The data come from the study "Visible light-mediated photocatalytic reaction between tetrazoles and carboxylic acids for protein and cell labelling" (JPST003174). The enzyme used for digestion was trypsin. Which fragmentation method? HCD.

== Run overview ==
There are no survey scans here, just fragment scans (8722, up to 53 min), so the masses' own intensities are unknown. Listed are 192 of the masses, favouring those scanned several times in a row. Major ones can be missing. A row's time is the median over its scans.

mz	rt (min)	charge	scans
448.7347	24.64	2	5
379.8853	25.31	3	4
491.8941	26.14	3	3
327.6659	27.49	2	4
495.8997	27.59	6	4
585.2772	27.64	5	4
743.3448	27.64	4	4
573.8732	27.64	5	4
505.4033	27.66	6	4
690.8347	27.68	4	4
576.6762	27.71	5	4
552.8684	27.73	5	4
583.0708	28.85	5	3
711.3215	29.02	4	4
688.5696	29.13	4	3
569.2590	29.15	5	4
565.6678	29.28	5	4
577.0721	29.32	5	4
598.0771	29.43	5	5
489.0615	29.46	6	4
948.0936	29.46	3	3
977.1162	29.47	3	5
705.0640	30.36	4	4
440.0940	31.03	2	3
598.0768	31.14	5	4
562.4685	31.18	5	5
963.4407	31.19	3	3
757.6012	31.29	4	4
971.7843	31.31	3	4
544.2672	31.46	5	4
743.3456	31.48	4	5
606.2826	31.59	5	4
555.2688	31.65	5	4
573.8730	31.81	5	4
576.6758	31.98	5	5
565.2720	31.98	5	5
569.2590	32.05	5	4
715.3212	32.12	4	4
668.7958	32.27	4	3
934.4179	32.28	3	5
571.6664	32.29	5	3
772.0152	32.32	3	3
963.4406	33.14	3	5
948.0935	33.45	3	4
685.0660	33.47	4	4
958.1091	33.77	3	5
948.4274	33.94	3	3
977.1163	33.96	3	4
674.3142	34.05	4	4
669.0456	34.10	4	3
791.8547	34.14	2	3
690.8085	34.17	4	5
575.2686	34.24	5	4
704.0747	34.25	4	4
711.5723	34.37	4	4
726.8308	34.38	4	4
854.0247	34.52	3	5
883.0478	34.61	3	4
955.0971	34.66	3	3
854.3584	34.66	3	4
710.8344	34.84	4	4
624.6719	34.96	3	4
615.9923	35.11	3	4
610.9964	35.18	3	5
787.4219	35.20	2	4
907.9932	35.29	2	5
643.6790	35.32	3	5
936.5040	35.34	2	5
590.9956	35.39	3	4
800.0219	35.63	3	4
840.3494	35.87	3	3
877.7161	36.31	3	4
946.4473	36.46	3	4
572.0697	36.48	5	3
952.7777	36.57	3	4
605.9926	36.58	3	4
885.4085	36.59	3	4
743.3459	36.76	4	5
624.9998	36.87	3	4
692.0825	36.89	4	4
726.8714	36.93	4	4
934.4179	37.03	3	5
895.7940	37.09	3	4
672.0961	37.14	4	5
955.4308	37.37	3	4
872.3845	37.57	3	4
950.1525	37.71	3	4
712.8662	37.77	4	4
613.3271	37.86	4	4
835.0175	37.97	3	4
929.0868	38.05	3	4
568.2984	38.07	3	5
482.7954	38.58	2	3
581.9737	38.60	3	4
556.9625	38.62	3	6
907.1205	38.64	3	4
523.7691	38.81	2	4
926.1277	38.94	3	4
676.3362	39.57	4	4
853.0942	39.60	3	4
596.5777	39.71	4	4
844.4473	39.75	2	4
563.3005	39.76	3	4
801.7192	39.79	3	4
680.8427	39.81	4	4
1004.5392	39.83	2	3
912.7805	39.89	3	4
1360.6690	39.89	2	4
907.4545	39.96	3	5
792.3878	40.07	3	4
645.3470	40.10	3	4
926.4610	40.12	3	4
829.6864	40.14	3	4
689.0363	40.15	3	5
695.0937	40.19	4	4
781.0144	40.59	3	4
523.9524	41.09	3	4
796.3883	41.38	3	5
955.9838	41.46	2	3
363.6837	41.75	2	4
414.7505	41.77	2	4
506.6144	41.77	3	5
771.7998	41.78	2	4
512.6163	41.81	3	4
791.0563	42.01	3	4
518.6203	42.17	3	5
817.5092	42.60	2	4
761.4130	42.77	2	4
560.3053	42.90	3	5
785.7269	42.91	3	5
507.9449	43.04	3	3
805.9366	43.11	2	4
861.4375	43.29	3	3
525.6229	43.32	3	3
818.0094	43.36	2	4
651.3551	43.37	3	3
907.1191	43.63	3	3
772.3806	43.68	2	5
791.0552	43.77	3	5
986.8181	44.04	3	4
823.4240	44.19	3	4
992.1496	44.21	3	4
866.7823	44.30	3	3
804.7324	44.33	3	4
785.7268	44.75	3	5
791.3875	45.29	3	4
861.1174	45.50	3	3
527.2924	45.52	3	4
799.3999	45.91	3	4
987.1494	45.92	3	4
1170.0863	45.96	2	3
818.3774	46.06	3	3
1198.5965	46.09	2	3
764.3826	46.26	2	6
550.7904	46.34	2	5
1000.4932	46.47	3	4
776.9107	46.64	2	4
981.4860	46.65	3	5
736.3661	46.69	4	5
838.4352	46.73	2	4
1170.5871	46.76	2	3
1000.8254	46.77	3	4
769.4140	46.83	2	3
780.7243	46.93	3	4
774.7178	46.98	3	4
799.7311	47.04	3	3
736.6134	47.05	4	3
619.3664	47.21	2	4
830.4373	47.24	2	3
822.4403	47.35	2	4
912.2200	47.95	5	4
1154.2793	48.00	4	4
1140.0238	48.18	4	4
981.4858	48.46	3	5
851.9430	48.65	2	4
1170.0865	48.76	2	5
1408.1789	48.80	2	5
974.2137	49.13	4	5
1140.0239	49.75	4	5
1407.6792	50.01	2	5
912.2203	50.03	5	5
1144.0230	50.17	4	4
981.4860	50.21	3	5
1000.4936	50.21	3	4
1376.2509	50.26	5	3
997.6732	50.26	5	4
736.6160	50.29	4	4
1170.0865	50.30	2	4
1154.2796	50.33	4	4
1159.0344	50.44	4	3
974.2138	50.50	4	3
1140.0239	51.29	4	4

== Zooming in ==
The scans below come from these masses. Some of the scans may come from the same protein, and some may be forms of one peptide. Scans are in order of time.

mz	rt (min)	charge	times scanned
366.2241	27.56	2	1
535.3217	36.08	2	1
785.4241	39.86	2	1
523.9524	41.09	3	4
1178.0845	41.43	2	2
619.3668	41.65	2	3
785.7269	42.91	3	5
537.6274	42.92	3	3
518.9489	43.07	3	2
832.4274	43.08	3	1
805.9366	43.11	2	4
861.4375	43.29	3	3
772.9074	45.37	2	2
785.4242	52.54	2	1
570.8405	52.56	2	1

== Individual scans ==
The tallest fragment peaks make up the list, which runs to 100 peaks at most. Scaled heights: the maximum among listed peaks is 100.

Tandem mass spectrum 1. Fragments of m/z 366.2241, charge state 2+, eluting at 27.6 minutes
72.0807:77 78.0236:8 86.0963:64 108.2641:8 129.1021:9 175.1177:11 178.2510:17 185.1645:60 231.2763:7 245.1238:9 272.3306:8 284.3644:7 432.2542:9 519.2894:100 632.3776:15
Peak annotations:
175.1177: y1
432.2542: y4
519.2894: y5
632.3776: y6
245.1238: y2-NH3
185.1645: a2
72.0807: V immonium
86.0963: L/I immonium
Peptide: VLSGLSR (0.99)
Protein: Chymotrypsinogen A (P00766, Bos taurus)

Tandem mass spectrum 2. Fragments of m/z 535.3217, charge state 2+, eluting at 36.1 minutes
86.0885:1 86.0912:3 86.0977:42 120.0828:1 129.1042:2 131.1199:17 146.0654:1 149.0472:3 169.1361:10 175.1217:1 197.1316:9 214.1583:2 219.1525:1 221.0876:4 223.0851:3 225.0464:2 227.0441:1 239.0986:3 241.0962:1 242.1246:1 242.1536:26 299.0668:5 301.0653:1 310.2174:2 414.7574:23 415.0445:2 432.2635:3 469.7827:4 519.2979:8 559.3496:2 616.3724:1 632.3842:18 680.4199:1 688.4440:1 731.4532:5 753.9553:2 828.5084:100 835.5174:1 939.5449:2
Relative to scan 1, this peptide measures about 338.20 Da heavier. The peaks in common include that scan's y1, y4, y5 and y6.
Peak annotations:
175.1217: y1
432.2635: y4
519.2979: y5
632.3842: y6
731.4532: y7
828.5084: y8
414.7574: y8²⁺
242.1536: b2
939.5449: y9-NH3
469.7827: y9-H2O²⁺
214.1583: a2
169.1361: internal PV-CO
197.1316: internal PV
310.2174: internal PVL
86.0977: L/I immonium
Peptide: IQPVLSGLSR (0.99)
Protein: Chymotrypsinogen A (P00766, Bos taurus)

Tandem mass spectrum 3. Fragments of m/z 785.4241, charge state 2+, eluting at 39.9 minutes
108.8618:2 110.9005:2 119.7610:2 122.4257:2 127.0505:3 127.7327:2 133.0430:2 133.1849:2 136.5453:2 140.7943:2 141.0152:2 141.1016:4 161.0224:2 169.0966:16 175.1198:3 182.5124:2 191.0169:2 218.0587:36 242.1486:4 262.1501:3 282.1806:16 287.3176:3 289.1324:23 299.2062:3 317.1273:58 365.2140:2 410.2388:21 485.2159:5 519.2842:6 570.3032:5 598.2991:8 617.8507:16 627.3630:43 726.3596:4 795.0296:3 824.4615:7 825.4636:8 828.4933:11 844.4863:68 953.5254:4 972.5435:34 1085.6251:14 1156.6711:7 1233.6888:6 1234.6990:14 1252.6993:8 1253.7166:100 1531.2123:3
Peak annotations:
175.1198: y1
262.1501: y2
519.2842: y5
844.4863: y8
972.5435: y9
1085.6251: y10
1156.6711: y11
1253.7166: y12
627.3630: y12²⁺
218.0587: b2
317.1273: b3
485.2159: b5
598.2991: b6
726.3596: b7
133.0430: a1
289.1324: a3
570.3032: a6
141.1016: internal PA-CO
169.0966: internal PA
242.1486: internal IQ
282.1806: internal PAI
410.2388: internal PAIQ
Peptide: C(+57.02)GVPAIQP(+15.99)VLSGLSR (0.70) / something else (0.30)
Protein: Chymotrypsinogen A (P00766, Bos taurus), if the peptide is right

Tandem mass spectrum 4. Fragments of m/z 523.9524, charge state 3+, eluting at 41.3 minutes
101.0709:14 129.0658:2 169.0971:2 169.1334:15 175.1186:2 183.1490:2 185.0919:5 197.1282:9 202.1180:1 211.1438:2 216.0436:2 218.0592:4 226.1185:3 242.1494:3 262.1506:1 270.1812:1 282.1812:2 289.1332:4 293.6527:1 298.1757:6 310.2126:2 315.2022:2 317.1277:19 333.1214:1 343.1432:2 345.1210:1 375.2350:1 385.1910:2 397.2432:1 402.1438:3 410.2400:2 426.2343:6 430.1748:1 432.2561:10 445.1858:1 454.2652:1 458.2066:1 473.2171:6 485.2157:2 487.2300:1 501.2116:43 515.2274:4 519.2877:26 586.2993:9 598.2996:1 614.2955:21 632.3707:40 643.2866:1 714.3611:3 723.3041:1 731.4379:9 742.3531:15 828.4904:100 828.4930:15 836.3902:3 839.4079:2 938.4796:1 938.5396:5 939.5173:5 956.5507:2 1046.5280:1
Against scan 2, the neutral mass is about 500.21 Da heavier. Shared peaks include that scan's y1, y4, y5, y6, y7 and y8. Moved by the same mass: that scan's b2 to 742.3531 (b7 here).
Peak annotations:
175.1186: y1
262.1506: y2
375.2350: y3
432.2561: y4
519.2877: y5
632.3707: y6
731.4379: y7
828.4930: y8
956.5507: y9
218.0592: b2
317.1277: b3
430.1748: b4
501.2116: b5
614.2955: b6
742.3531: b7
839.4079: b8
938.4796: b9
938.5396: y9-H2O
939.5173: y9-NH3
289.1332: a3
473.2171: a5
586.2993: a6
714.3611: a7
169.1334: internal PV-CO
185.0919: internal P(+15.99)A
197.1282: internal PV
226.1185: internal QP
242.1494: internal IQ
298.1757: internal P(+15.99)AI
310.2126: internal PVL
397.2432: internal VP(+15.99)AI
410.2400: internal AIQP
426.2343: internal P(+15.99)AIQ
454.2652: internal PVLSG
101.0709: Q immonium
Peptide: C(+57.02)GVP(+15.99)AIQPVLSGLSR (0.75) / something else (0.25)
Protein: Chymotrypsinogen A (P00766, Bos taurus), if the peptide is right

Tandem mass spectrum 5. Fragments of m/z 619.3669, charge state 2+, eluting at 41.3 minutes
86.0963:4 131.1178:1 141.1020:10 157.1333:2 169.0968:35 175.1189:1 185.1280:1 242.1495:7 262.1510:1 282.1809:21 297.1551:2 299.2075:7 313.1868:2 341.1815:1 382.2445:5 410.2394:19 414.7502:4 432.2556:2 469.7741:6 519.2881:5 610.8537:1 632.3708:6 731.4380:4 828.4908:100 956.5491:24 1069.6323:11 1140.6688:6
Relative to scan 2, this peptide measures about 168.09 Da heavier. Shared peaks include scan 2's y1, y4, y5, y6, y7, y8 and y8²⁺. Moved by the same mass: scan 2's b2 to 410.2394 (b4 here).
Peak annotations:
175.1189: y1
262.1510: y2
432.2556: y4
519.2881: y5
632.3708: y6
731.4380: y7
828.4908: y8
414.7502: y8²⁺
956.5491: y9
1069.6323: y10
1140.6688: y11
169.0968: b2
282.1809: b3
410.2394: b4
469.7741: y9-H2O²⁺
141.1020: a2
382.2445: a4
610.8537: parent-NH3²⁺
157.1333: internal AI-CO
185.1280: internal AI
242.1495: internal IQ
313.1868: internal AIQ
86.0963: L/I immonium
Peptide: PAIQPVLSGLSR (0.99)
Protein: Chymotrypsinogen A (P00766, Bos taurus)

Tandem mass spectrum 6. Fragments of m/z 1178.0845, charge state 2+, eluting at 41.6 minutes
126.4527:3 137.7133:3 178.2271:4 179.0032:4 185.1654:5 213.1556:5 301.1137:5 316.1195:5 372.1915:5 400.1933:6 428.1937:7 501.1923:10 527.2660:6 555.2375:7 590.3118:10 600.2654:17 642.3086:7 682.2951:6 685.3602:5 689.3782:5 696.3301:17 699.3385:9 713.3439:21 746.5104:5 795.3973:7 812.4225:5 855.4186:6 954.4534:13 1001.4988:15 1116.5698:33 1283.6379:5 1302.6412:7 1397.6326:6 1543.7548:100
Peak annotations:
590.3118: y5
689.3782: y6
1116.5698: y9
1302.6412: y10
1543.7548: y13
213.1556: b2
642.3086: b6
713.3439: b7
812.4225: b8
372.1915: y3-H2O
1001.4988: y8-H2O
696.3301: b7-NH3
795.3973: b8-NH3
185.1654: a2
301.1137: internal NGE
428.1937: internal PW(+15.99)Q
Peptide: IVNGEEAVPGSWPW(+15.99)QVSLQDK (0.30) / IVNGEEAVPGSWP(+15.99)WQVSLQDK (0.10) / something else (0.60)
Protein: Chymotrypsinogen A (P00766, Bos taurus), if the peptide is right

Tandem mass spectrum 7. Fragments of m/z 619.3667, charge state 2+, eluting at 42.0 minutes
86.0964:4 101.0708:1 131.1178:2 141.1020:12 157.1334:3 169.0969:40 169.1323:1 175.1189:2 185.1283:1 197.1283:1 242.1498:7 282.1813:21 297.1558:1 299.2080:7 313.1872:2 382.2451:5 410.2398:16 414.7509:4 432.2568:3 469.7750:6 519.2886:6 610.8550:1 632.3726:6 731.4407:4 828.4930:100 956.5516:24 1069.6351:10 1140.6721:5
Same precursor as scan 5. Shared peaks include scan 5's y5, y6, y7, y8, y8²⁺, y9, y10 and y11.
Peak annotations:
175.1189: y1
432.2568: y4
519.2886: y5
632.3726: y6
731.4407: y7
828.4930: y8
414.7509: y8²⁺
956.5516: y9
1069.6351: y10
1140.6721: y11
169.0969: b2
282.1813: b3
410.2398: b4
469.7750: y9-H2O²⁺
141.1020: a2
382.2451: a4
610.8550: parent-NH3²⁺
157.1334: internal AI-CO
169.1323: internal PV-CO
185.1283: internal AI
197.1283: internal PV
242.1498: internal IQ
313.1872: internal AIQ
86.0964: L/I immonium
101.0708: Q immonium
Peptide: PAIQPVLSGLSR (0.99)
Protein: Chymotrypsinogen A (P00766, Bos taurus)

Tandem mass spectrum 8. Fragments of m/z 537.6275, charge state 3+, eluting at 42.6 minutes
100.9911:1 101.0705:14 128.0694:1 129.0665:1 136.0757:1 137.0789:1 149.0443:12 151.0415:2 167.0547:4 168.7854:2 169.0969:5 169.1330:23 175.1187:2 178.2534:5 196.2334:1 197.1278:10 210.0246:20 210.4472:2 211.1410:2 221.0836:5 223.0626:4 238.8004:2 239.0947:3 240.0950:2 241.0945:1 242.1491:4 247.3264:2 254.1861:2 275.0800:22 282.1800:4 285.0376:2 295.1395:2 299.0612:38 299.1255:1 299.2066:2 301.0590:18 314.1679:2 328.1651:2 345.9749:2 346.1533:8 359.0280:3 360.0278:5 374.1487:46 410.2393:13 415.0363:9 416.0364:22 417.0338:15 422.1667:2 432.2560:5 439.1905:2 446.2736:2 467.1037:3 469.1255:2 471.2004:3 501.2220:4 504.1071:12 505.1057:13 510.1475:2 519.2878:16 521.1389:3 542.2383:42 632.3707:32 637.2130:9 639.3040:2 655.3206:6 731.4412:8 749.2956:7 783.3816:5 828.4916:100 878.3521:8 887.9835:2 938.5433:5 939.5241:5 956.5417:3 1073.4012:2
Relative to scan 5, the neutral mass is about 373.14 Da heavier. Recurring here: scan 5's y1, y4, y5, y6, y7, y8 and y9. Moved by the same mass: that scan's b2 to 542.2383 (b5 here), b3 to 655.3206 (b6 here), b4 to 783.3816 (b7 here).
Peak annotations:
175.1187: y1
432.2560: y4
519.2878: y5
632.3707: y6
731.4412: y7
828.4916: y8
956.5417: y9
275.0800: b2
374.1487: b3
471.2004: b4
542.2383: b5
655.3206: b6
783.3816: b7
938.5433: y9-H2O
939.5241: y9-NH3
346.1533: a3
169.0969: internal PA
169.1330: internal VP-CO
197.1278: internal VP
242.1491: internal IQ
282.1800: internal PAI
410.2393: internal PAIQ
101.0705: Q immonium
Peptide: (+57.02)-C(+57.02)GVPAIQPVLSGLSR (0.75) / something else (0.25)
Protein: Chymotrypsinogen A (P00766, Bos taurus), if the peptide is right

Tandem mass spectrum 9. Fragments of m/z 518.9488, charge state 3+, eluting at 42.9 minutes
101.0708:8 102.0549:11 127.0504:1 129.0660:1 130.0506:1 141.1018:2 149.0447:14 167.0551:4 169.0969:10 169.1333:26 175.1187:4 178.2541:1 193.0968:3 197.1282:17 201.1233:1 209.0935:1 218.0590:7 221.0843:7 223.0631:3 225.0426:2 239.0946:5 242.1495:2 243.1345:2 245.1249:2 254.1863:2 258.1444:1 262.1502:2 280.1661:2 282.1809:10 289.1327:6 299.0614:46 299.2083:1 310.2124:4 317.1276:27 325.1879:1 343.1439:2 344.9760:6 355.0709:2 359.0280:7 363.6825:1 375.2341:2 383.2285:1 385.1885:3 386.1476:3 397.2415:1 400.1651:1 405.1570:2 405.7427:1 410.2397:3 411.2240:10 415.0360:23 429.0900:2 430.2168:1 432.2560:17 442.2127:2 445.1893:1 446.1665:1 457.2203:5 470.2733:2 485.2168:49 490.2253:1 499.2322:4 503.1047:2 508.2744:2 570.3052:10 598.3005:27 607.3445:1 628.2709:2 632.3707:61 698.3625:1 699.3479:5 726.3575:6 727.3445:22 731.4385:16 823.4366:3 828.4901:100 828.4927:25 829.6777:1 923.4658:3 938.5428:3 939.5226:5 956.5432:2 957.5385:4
Against scan 5, the neutral mass is about 317.11 Da heavier. Shared peaks include scan 5's y1, y2, y4, y6, y7 and y8. Shifted by that mass: scan 5's b4 to 727.3445 (b7 here).
Peak annotations:
175.1187: y1
262.1502: y2
375.2341: y3
432.2560: y4
632.3707: y6
731.4385: y7
828.4927: y8
957.5385: y9
218.0590: b2
317.1276: b3
485.2168: b5
598.3005: b6
727.3445: b7
923.4658: b9
245.1249: y2-NH3
405.7427: y8-H2O²⁺
939.5226: y9-H2O
289.1327: a3
457.2203: a5
570.3052: a6
699.3479: a7
141.1018: internal PA-CO
169.0969: internal PA
169.1333: internal VP-CO
197.1282: internal VP
201.1233: internal LS
243.1345: internal IQ(+0.98)
258.1444: internal LSG
282.1809: internal PAI
310.2124: internal PVL
325.1879: internal GVPA
397.2415: internal PVLS
411.2240: internal PAIQ(+0.98)
508.2744: internal PAIQ(+0.98)P
607.3445: internal PAIQ(+0.98)PV
Peptide: C(+57.02)GVPAIQ(+0.98)PVLSGLSR (0.95)
Protein: Chymotrypsinogen A (P00766, Bos taurus)

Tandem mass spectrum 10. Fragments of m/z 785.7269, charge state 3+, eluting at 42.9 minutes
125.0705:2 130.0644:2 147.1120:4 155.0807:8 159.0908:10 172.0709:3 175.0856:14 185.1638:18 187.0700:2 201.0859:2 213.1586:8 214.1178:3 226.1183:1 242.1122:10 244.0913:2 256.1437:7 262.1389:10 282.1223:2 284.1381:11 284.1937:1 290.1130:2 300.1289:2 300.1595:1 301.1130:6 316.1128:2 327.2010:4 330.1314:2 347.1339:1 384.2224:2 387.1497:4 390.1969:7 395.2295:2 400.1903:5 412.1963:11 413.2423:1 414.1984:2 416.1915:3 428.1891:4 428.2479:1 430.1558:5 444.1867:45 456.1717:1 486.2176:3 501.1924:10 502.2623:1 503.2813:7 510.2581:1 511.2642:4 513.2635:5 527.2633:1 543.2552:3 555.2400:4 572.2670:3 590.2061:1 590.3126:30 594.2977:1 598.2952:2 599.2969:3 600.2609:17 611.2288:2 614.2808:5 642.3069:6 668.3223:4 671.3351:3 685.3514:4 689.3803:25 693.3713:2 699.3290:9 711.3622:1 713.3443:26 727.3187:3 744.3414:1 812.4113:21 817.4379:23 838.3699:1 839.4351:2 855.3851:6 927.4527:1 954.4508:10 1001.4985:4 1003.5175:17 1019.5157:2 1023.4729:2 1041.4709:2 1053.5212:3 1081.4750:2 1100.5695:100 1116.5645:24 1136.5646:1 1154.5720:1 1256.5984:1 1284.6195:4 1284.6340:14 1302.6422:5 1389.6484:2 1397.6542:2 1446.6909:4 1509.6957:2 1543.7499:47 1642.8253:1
Peak annotations:
147.1120: y1
262.1389: y2
390.1969: y3
503.2813: y4
590.3126: y5
689.3803: y6
817.4379: y7
1003.5175: y8
502.2623: y8²⁺
1100.5695: y9
1302.6422: y10
1446.6909: y12
1543.7499: y13
1642.8253: y14
213.1586: b2
327.2010: b3
384.2224: b4
513.2635: b5
642.3069: b6
713.3443: b7
812.4113: b8
1053.5212: b11
1284.6340: y10-H2O
185.1638: a2
685.3514: a7
155.0807: internal PG
172.0709: internal NG
187.0700: internal GE
201.0859: internal EA
214.1178: internal VN
242.1122: internal PGS
244.0913: internal QD
256.1437: internal PW-CO
284.1381: internal PW
290.1130: internal SW(+15.99)
301.1130: internal NGE
316.1128: internal GEE
347.1339: internal GSW(+15.99)
387.1497: internal GEEA
412.1963: internal PWQ
428.2479: internal QVSL
430.1558: internal NGEE
444.1867: internal PGSW(+15.99)
511.2642: internal PWQV
598.2952: internal PWQVS
727.3187: internal PGSW(+15.99)PW
159.0908: W immonium
Peptide: IVNGEEAVPGSW(+15.99)PWQVSLQDK (0.65) / IVNGEEAVPGSWPW(+15.99)QVSLQDK (0.05) / something else (0.30)
Protein: Chymotrypsinogen A (P00766, Bos taurus), if the peptide is right

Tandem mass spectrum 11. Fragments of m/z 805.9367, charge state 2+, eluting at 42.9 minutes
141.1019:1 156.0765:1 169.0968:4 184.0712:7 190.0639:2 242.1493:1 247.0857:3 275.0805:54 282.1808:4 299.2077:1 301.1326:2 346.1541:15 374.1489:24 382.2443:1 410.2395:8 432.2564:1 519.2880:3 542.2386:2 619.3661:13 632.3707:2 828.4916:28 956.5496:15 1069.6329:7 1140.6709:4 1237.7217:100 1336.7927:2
Against scan 9, this peptide measures about 56.03 Da heavier. The peaks in common include that scan's y4, y6 and y8.
Peak annotations:
432.2564: y4
519.2880: y5
632.3707: y6
828.4916: y8
956.5496: y9
1069.6329: y10
1140.6709: y11
1237.7217: y12
619.3661: y12²⁺
1336.7927: y13
275.0805: b2
374.1489: b3
542.2386: b5
190.0639: a1
247.0857: a2
346.1541: a3
141.1019: internal PA-CO
169.0968: internal PA
242.1493: internal IQ
282.1808: internal PAI
410.2395: internal PAIQ
Peptide: (+57.02)-C(+57.02)GVPAIQPVLSGLSR (0.75) / something else (0.25)
Protein: Chymotrypsinogen A (P00766, Bos taurus), if the peptide is right

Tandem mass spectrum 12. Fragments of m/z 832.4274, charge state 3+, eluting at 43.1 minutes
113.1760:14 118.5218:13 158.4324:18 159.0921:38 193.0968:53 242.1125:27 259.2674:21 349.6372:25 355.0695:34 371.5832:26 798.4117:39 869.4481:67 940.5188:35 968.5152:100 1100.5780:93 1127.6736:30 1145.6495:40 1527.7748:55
Peak annotations:
1100.5780: y9
1527.7748: y13
798.4117: b7
869.4481: b8
968.5152: b9
940.5188: a9
242.1125: internal PGS
159.0921: W immonium
Peptide: RIVNGEEAVPGSWPWQVSLQDK (0.60) / something else (0.40)
Protein: Chymotrypsinogen A (P00766, Bos taurus), if the peptide is right

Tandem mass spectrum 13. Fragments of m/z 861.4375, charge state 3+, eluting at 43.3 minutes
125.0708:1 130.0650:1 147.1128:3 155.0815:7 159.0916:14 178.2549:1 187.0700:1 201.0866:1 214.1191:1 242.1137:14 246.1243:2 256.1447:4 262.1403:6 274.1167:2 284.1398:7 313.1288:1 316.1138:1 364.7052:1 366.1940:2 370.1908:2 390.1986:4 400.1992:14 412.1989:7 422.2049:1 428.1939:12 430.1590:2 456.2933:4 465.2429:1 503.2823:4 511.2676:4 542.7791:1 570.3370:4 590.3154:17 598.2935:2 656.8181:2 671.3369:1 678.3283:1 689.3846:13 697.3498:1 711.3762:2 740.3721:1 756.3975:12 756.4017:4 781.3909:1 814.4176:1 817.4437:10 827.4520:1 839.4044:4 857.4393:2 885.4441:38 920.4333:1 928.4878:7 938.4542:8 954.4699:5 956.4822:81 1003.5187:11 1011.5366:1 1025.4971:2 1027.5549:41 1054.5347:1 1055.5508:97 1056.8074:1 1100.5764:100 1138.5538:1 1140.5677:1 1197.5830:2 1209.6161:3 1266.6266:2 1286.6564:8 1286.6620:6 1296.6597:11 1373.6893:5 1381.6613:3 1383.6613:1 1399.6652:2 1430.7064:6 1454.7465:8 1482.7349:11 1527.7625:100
Peak annotations:
147.1128: y1
262.1403: y2
390.1986: y3
503.2823: y4
590.3154: y5
689.3846: y6
817.4437: y7
1003.5187: y8
1100.5764: y9
1286.6564: y10
1373.6893: y11
1430.7064: y12
1527.7625: y13
456.2933: b4
570.3370: b5
756.4017: b7
885.4441: b8
956.4822: b9
1055.5508: b10
1209.6161: b12
1296.6597: b13
1482.7349: b14
370.1908: b7-NH3²⁺
781.3909: b15-H2O²⁺
928.4878: a9
1027.5549: a10
1454.7465: a14
155.0815: internal PG
187.0700: internal GE
201.0866: internal EA
214.1191: internal VN
242.1137: internal PGS
246.1243: internal SW-CO
256.1447: internal WP-CO
274.1167: internal SW
284.1398: internal WP
316.1138: internal GEE
412.1989: internal PWQ
428.1939: internal PGSW
430.1590: internal NGEE
511.2676: internal PWQV
159.0916: W immonium
Peptide: SRIVNGEEAVPGSWPWQVSLQDK (0.99)
Protein: Chymotrypsinogen A (P00766, Bos taurus)

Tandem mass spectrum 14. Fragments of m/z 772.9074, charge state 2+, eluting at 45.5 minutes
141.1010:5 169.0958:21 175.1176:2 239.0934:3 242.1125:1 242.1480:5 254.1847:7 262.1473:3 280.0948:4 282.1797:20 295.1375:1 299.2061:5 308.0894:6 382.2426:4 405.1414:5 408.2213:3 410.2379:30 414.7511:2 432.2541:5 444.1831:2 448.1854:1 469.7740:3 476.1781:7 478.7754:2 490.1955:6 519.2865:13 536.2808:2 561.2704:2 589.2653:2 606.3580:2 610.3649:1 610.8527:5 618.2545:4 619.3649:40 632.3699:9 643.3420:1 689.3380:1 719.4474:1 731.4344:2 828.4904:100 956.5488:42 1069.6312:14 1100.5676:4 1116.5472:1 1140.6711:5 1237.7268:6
Relative to scan 9, this peptide measures about 10.02 Da lighter. Shared peaks include scan 9's y1, y2, y4, y6, y7 and y8.
Peak annotations:
175.1176: y1
262.1473: y2
432.2541: y4
519.2865: y5
632.3699: y6
731.4344: y7
828.4904: y8
414.7511: y8²⁺
956.5488: y9
478.7754: y9²⁺
1069.6312: y10
1140.6711: y11
1237.7268: y12
619.3649: y12²⁺
308.0894: b3
405.1414: b4
476.1781: b5
589.2653: b6
469.7740: y9-H2O²⁺
610.3649: y12-H2O²⁺
610.8527: y12-NH3²⁺
280.0948: a3
448.1854: a5
561.2704: a6
141.1010: internal PA-CO
169.0958: internal PA
242.1480: internal IQ
282.1797: internal PAI
410.2379: internal PAIQ
606.3580: internal PAIQPV
Peptide: C(+47.98)GVPAIQPVLSGLSR (0.85) / something else (0.15)
Protein: Chymotrypsinogen A (P00766, Bos taurus)

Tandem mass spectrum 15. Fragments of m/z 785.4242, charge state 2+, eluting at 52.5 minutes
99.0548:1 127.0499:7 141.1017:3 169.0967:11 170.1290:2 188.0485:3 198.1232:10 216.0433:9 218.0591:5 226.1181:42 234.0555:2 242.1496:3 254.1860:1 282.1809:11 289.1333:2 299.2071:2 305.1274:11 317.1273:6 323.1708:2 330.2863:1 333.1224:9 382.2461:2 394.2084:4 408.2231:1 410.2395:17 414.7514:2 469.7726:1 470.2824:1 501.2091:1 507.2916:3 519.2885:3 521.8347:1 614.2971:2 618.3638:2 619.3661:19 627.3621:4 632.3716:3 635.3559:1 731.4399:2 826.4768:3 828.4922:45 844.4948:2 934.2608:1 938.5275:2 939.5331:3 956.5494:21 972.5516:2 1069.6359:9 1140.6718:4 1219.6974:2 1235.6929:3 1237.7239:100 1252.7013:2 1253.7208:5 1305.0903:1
Peak annotations: no ion series assigned
Peptide: not identified

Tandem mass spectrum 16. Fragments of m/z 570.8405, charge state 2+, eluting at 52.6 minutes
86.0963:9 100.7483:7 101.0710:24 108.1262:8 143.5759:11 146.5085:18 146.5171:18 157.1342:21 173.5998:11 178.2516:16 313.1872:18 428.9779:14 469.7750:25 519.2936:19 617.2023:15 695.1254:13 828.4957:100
Relative to scan 2, the neutral mass is about 71.04 Da heavier. Shared peaks include scan 2's y5 and y8. Moved by the same mass: that scan's b2 to 313.1872 (b3 here).
Peak annotations:
519.2936: y5
828.4957: y8
313.1872: b3
469.7750: y9-H2O²⁺
157.1342: a2
86.0963: L/I immonium
101.0710: Q immonium
Peptide: AIQPVLSGLSR (0.60) / something else (0.40)
Protein: Chymotrypsinogen A (P00766, Bos taurus), if the peptide is right

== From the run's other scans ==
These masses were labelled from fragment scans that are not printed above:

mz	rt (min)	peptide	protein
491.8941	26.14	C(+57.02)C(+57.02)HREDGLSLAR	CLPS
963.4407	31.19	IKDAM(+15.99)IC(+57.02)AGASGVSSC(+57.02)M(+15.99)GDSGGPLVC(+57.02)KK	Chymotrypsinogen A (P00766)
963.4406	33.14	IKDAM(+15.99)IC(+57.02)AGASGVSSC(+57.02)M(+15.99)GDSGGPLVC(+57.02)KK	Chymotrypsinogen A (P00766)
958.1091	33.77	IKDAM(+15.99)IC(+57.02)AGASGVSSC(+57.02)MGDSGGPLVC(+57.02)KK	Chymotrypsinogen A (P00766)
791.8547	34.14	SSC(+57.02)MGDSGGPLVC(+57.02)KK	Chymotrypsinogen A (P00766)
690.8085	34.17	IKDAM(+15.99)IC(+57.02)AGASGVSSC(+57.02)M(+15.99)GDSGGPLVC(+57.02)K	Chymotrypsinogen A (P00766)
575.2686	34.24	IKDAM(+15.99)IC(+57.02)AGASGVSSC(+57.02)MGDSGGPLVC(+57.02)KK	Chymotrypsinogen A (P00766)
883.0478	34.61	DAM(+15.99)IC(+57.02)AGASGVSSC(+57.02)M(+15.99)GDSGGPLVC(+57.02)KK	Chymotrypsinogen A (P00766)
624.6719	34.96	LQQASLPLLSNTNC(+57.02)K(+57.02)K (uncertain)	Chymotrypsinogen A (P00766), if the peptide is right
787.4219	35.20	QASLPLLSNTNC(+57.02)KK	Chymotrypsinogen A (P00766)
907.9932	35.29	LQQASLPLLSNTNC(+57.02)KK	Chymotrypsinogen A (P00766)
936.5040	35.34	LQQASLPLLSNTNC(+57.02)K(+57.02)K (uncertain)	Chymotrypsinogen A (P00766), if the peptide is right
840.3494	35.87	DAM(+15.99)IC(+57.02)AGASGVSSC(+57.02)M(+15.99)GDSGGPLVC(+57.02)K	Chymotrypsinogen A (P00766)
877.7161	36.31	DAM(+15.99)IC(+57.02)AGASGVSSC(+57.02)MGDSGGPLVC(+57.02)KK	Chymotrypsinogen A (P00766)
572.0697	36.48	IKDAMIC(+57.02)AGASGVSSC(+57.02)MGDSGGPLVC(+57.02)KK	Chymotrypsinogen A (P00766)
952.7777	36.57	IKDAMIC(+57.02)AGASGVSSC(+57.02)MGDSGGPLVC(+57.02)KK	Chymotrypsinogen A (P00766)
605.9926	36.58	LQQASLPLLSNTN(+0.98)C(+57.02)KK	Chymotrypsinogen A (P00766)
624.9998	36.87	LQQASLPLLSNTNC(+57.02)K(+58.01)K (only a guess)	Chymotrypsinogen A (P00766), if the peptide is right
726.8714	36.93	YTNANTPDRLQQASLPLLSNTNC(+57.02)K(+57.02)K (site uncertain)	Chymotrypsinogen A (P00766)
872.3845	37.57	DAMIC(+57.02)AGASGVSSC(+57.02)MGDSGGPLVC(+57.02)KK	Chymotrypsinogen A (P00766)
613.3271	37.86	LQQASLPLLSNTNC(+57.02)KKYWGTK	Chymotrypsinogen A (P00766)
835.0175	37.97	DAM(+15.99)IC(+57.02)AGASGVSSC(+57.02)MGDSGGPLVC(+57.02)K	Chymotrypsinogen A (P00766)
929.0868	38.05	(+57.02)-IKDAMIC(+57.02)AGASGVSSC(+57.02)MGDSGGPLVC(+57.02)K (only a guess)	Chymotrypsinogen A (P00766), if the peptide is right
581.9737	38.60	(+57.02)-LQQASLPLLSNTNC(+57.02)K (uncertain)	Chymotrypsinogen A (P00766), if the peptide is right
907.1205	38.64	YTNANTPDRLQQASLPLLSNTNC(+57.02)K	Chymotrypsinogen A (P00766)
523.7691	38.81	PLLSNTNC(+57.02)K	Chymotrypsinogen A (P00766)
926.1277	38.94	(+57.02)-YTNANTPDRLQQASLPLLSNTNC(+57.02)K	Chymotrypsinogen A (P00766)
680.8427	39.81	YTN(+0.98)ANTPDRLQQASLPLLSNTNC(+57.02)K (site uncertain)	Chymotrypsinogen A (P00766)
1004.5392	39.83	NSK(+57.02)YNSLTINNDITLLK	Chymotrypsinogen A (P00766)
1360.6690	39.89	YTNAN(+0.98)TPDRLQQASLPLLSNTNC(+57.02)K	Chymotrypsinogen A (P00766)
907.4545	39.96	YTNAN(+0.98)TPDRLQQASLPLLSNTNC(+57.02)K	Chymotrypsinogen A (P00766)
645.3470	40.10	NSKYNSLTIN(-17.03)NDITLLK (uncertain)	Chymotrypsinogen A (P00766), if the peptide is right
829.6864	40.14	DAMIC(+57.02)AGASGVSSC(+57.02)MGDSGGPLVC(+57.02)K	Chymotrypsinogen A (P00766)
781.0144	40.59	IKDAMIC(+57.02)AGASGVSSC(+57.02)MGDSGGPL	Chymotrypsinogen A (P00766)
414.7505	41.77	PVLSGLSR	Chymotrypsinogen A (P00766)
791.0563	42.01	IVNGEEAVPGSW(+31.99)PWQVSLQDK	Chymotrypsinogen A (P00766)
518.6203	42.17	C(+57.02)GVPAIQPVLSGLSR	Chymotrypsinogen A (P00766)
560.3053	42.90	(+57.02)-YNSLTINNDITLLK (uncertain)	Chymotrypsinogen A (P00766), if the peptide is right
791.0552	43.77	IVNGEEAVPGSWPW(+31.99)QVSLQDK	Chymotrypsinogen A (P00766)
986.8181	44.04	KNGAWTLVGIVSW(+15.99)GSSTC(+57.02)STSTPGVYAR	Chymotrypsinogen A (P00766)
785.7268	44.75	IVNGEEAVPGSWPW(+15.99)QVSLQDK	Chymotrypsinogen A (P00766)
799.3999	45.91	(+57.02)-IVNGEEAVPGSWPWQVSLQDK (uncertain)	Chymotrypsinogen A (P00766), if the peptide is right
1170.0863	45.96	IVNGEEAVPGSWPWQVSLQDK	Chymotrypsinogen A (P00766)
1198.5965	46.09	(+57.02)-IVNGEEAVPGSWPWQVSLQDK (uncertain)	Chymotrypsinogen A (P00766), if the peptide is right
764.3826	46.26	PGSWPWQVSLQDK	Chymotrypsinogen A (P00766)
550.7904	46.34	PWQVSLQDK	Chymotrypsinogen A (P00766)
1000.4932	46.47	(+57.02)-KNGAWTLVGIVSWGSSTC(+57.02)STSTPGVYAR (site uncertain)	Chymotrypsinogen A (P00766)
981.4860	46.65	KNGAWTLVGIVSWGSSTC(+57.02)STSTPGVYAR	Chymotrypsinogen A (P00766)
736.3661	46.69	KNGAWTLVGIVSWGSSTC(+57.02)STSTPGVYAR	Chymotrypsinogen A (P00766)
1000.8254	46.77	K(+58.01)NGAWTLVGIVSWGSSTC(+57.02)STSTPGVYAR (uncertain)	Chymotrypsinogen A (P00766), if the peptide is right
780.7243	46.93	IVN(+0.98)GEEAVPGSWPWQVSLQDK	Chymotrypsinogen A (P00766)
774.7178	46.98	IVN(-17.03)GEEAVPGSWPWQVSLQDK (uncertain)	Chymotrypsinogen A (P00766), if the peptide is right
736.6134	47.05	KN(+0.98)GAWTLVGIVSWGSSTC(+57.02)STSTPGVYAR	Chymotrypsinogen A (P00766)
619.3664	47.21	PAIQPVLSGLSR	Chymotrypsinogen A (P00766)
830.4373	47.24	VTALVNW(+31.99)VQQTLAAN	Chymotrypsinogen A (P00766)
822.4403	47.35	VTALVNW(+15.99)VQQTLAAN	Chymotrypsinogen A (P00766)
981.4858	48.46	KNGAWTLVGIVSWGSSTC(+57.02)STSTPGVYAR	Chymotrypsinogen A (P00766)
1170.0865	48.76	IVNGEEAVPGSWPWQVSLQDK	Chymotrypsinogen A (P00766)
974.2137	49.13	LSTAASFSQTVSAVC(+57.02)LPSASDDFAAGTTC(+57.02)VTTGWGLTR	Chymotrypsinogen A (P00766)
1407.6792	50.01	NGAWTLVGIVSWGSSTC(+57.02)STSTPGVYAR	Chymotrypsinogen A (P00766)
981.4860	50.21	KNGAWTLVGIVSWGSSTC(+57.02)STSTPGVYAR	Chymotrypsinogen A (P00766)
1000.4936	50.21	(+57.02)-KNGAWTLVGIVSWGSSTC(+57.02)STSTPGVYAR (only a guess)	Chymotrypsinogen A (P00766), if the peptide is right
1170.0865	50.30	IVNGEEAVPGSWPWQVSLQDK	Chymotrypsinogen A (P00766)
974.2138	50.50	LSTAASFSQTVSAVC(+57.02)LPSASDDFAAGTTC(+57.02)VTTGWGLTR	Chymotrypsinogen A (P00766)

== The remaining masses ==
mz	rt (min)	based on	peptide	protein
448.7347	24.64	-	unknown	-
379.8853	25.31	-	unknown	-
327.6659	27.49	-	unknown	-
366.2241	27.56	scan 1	VLSGLSR	Chymotrypsinogen A (P00766)
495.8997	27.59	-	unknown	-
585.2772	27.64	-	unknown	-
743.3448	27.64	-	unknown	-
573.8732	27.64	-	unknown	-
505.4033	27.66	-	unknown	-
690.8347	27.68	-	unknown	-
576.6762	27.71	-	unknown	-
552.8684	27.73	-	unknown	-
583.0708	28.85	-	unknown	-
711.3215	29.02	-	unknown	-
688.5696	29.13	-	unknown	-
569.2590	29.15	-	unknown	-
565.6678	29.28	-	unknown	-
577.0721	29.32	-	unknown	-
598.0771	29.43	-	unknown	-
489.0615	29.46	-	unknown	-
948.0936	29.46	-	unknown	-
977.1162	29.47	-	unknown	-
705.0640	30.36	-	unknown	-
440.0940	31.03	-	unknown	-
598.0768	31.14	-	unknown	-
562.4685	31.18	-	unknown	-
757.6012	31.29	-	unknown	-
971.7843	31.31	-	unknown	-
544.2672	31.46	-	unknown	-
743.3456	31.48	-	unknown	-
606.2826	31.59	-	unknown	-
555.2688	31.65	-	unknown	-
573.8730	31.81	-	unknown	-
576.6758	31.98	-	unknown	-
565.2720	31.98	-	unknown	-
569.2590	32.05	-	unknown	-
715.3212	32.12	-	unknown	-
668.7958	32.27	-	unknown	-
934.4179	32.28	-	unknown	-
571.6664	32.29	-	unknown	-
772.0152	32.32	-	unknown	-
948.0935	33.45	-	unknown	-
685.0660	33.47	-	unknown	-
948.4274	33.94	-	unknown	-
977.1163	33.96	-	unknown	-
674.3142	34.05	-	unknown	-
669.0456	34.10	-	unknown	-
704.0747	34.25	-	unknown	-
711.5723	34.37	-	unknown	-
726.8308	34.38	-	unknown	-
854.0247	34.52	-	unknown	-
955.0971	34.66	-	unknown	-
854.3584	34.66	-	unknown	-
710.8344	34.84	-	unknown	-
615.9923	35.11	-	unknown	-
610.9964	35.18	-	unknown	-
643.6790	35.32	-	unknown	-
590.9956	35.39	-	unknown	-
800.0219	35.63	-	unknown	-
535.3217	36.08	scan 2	IQPVLSGLSR	Chymotrypsinogen A (P00766)
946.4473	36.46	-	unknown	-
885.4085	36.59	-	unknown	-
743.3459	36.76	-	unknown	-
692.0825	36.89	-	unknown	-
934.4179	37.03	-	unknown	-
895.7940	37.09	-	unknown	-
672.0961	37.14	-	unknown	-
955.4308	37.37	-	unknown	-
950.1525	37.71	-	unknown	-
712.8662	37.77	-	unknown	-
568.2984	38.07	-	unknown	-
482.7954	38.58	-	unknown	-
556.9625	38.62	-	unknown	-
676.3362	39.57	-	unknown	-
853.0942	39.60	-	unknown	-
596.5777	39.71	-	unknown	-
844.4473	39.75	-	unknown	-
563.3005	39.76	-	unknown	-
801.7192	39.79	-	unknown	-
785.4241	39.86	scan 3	C(+57.02)GVPAIQP(+15.99)VLSGLSR (uncertain)	Chymotrypsinogen A (P00766), if the peptide is right
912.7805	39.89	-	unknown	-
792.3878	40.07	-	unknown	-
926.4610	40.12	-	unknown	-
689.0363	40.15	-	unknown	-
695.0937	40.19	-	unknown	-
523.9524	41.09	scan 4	C(+57.02)GVP(+15.99)AIQPVLSGLSR (uncertain)	Chymotrypsinogen A (P00766), if the peptide is right
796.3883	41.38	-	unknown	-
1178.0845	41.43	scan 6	IVNGEEAVPGSWPW(+15.99)QVSLQDK (only a guess)	Chymotrypsinogen A (P00766), if the peptide is right
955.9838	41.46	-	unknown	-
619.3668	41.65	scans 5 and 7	PAIQPVLSGLSR	Chymotrypsinogen A (P00766)
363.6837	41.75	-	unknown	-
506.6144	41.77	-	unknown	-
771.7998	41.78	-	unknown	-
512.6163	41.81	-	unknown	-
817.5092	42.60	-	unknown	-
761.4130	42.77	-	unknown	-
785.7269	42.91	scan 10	IVNGEEAVPGSW(+15.99)PWQVSLQDK (uncertain)	Chymotrypsinogen A (P00766), if the peptide is right
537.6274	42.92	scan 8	(+57.02)-C(+57.02)GVPAIQPVLSGLSR (uncertain)	Chymotrypsinogen A (P00766), if the peptide is right
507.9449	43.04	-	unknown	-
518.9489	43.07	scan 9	C(+57.02)GVPAIQ(+0.98)PVLSGLSR	Chymotrypsinogen A (P00766)
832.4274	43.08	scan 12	RIVNGEEAVPGSWPWQVSLQDK (uncertain)	Chymotrypsinogen A (P00766), if the peptide is right
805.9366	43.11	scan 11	(+57.02)-C(+57.02)GVPAIQPVLSGLSR (uncertain)	Chymotrypsinogen A (P00766), if the peptide is right
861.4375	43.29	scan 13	SRIVNGEEAVPGSWPWQVSLQDK	Chymotrypsinogen A (P00766)
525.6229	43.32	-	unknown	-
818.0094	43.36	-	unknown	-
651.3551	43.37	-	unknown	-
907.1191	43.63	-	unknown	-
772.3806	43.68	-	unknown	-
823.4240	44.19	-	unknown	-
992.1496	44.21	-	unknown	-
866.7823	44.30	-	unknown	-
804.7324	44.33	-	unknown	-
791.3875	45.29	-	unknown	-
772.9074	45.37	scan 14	C(+47.98)GVPAIQPVLSGLSR	Chymotrypsinogen A (P00766)
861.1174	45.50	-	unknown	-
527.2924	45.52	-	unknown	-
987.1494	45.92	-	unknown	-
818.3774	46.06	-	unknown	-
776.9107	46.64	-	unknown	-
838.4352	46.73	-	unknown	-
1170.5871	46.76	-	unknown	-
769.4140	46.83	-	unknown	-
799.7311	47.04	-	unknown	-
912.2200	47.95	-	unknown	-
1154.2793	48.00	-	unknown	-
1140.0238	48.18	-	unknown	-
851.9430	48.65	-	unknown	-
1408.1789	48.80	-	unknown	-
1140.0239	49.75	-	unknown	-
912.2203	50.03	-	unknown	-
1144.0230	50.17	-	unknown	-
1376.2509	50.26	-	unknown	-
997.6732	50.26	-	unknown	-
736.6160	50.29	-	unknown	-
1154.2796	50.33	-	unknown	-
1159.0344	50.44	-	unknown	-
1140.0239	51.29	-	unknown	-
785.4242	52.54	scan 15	unknown	-
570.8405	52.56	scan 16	AIQPVLSGLSR (uncertain)	Chymotrypsinogen A (P00766), if the peptide is right

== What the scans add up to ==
- Scans 1, 2, 5, 7, 9, 13 and 14: 5 peptides of Chymotrypsinogen A (P00766, Bos taurus). These scans cover residues 1-36 of its 245 residues. Scans 3, 4, 6, 8, 10, 11, 12 and 16 may belong here too.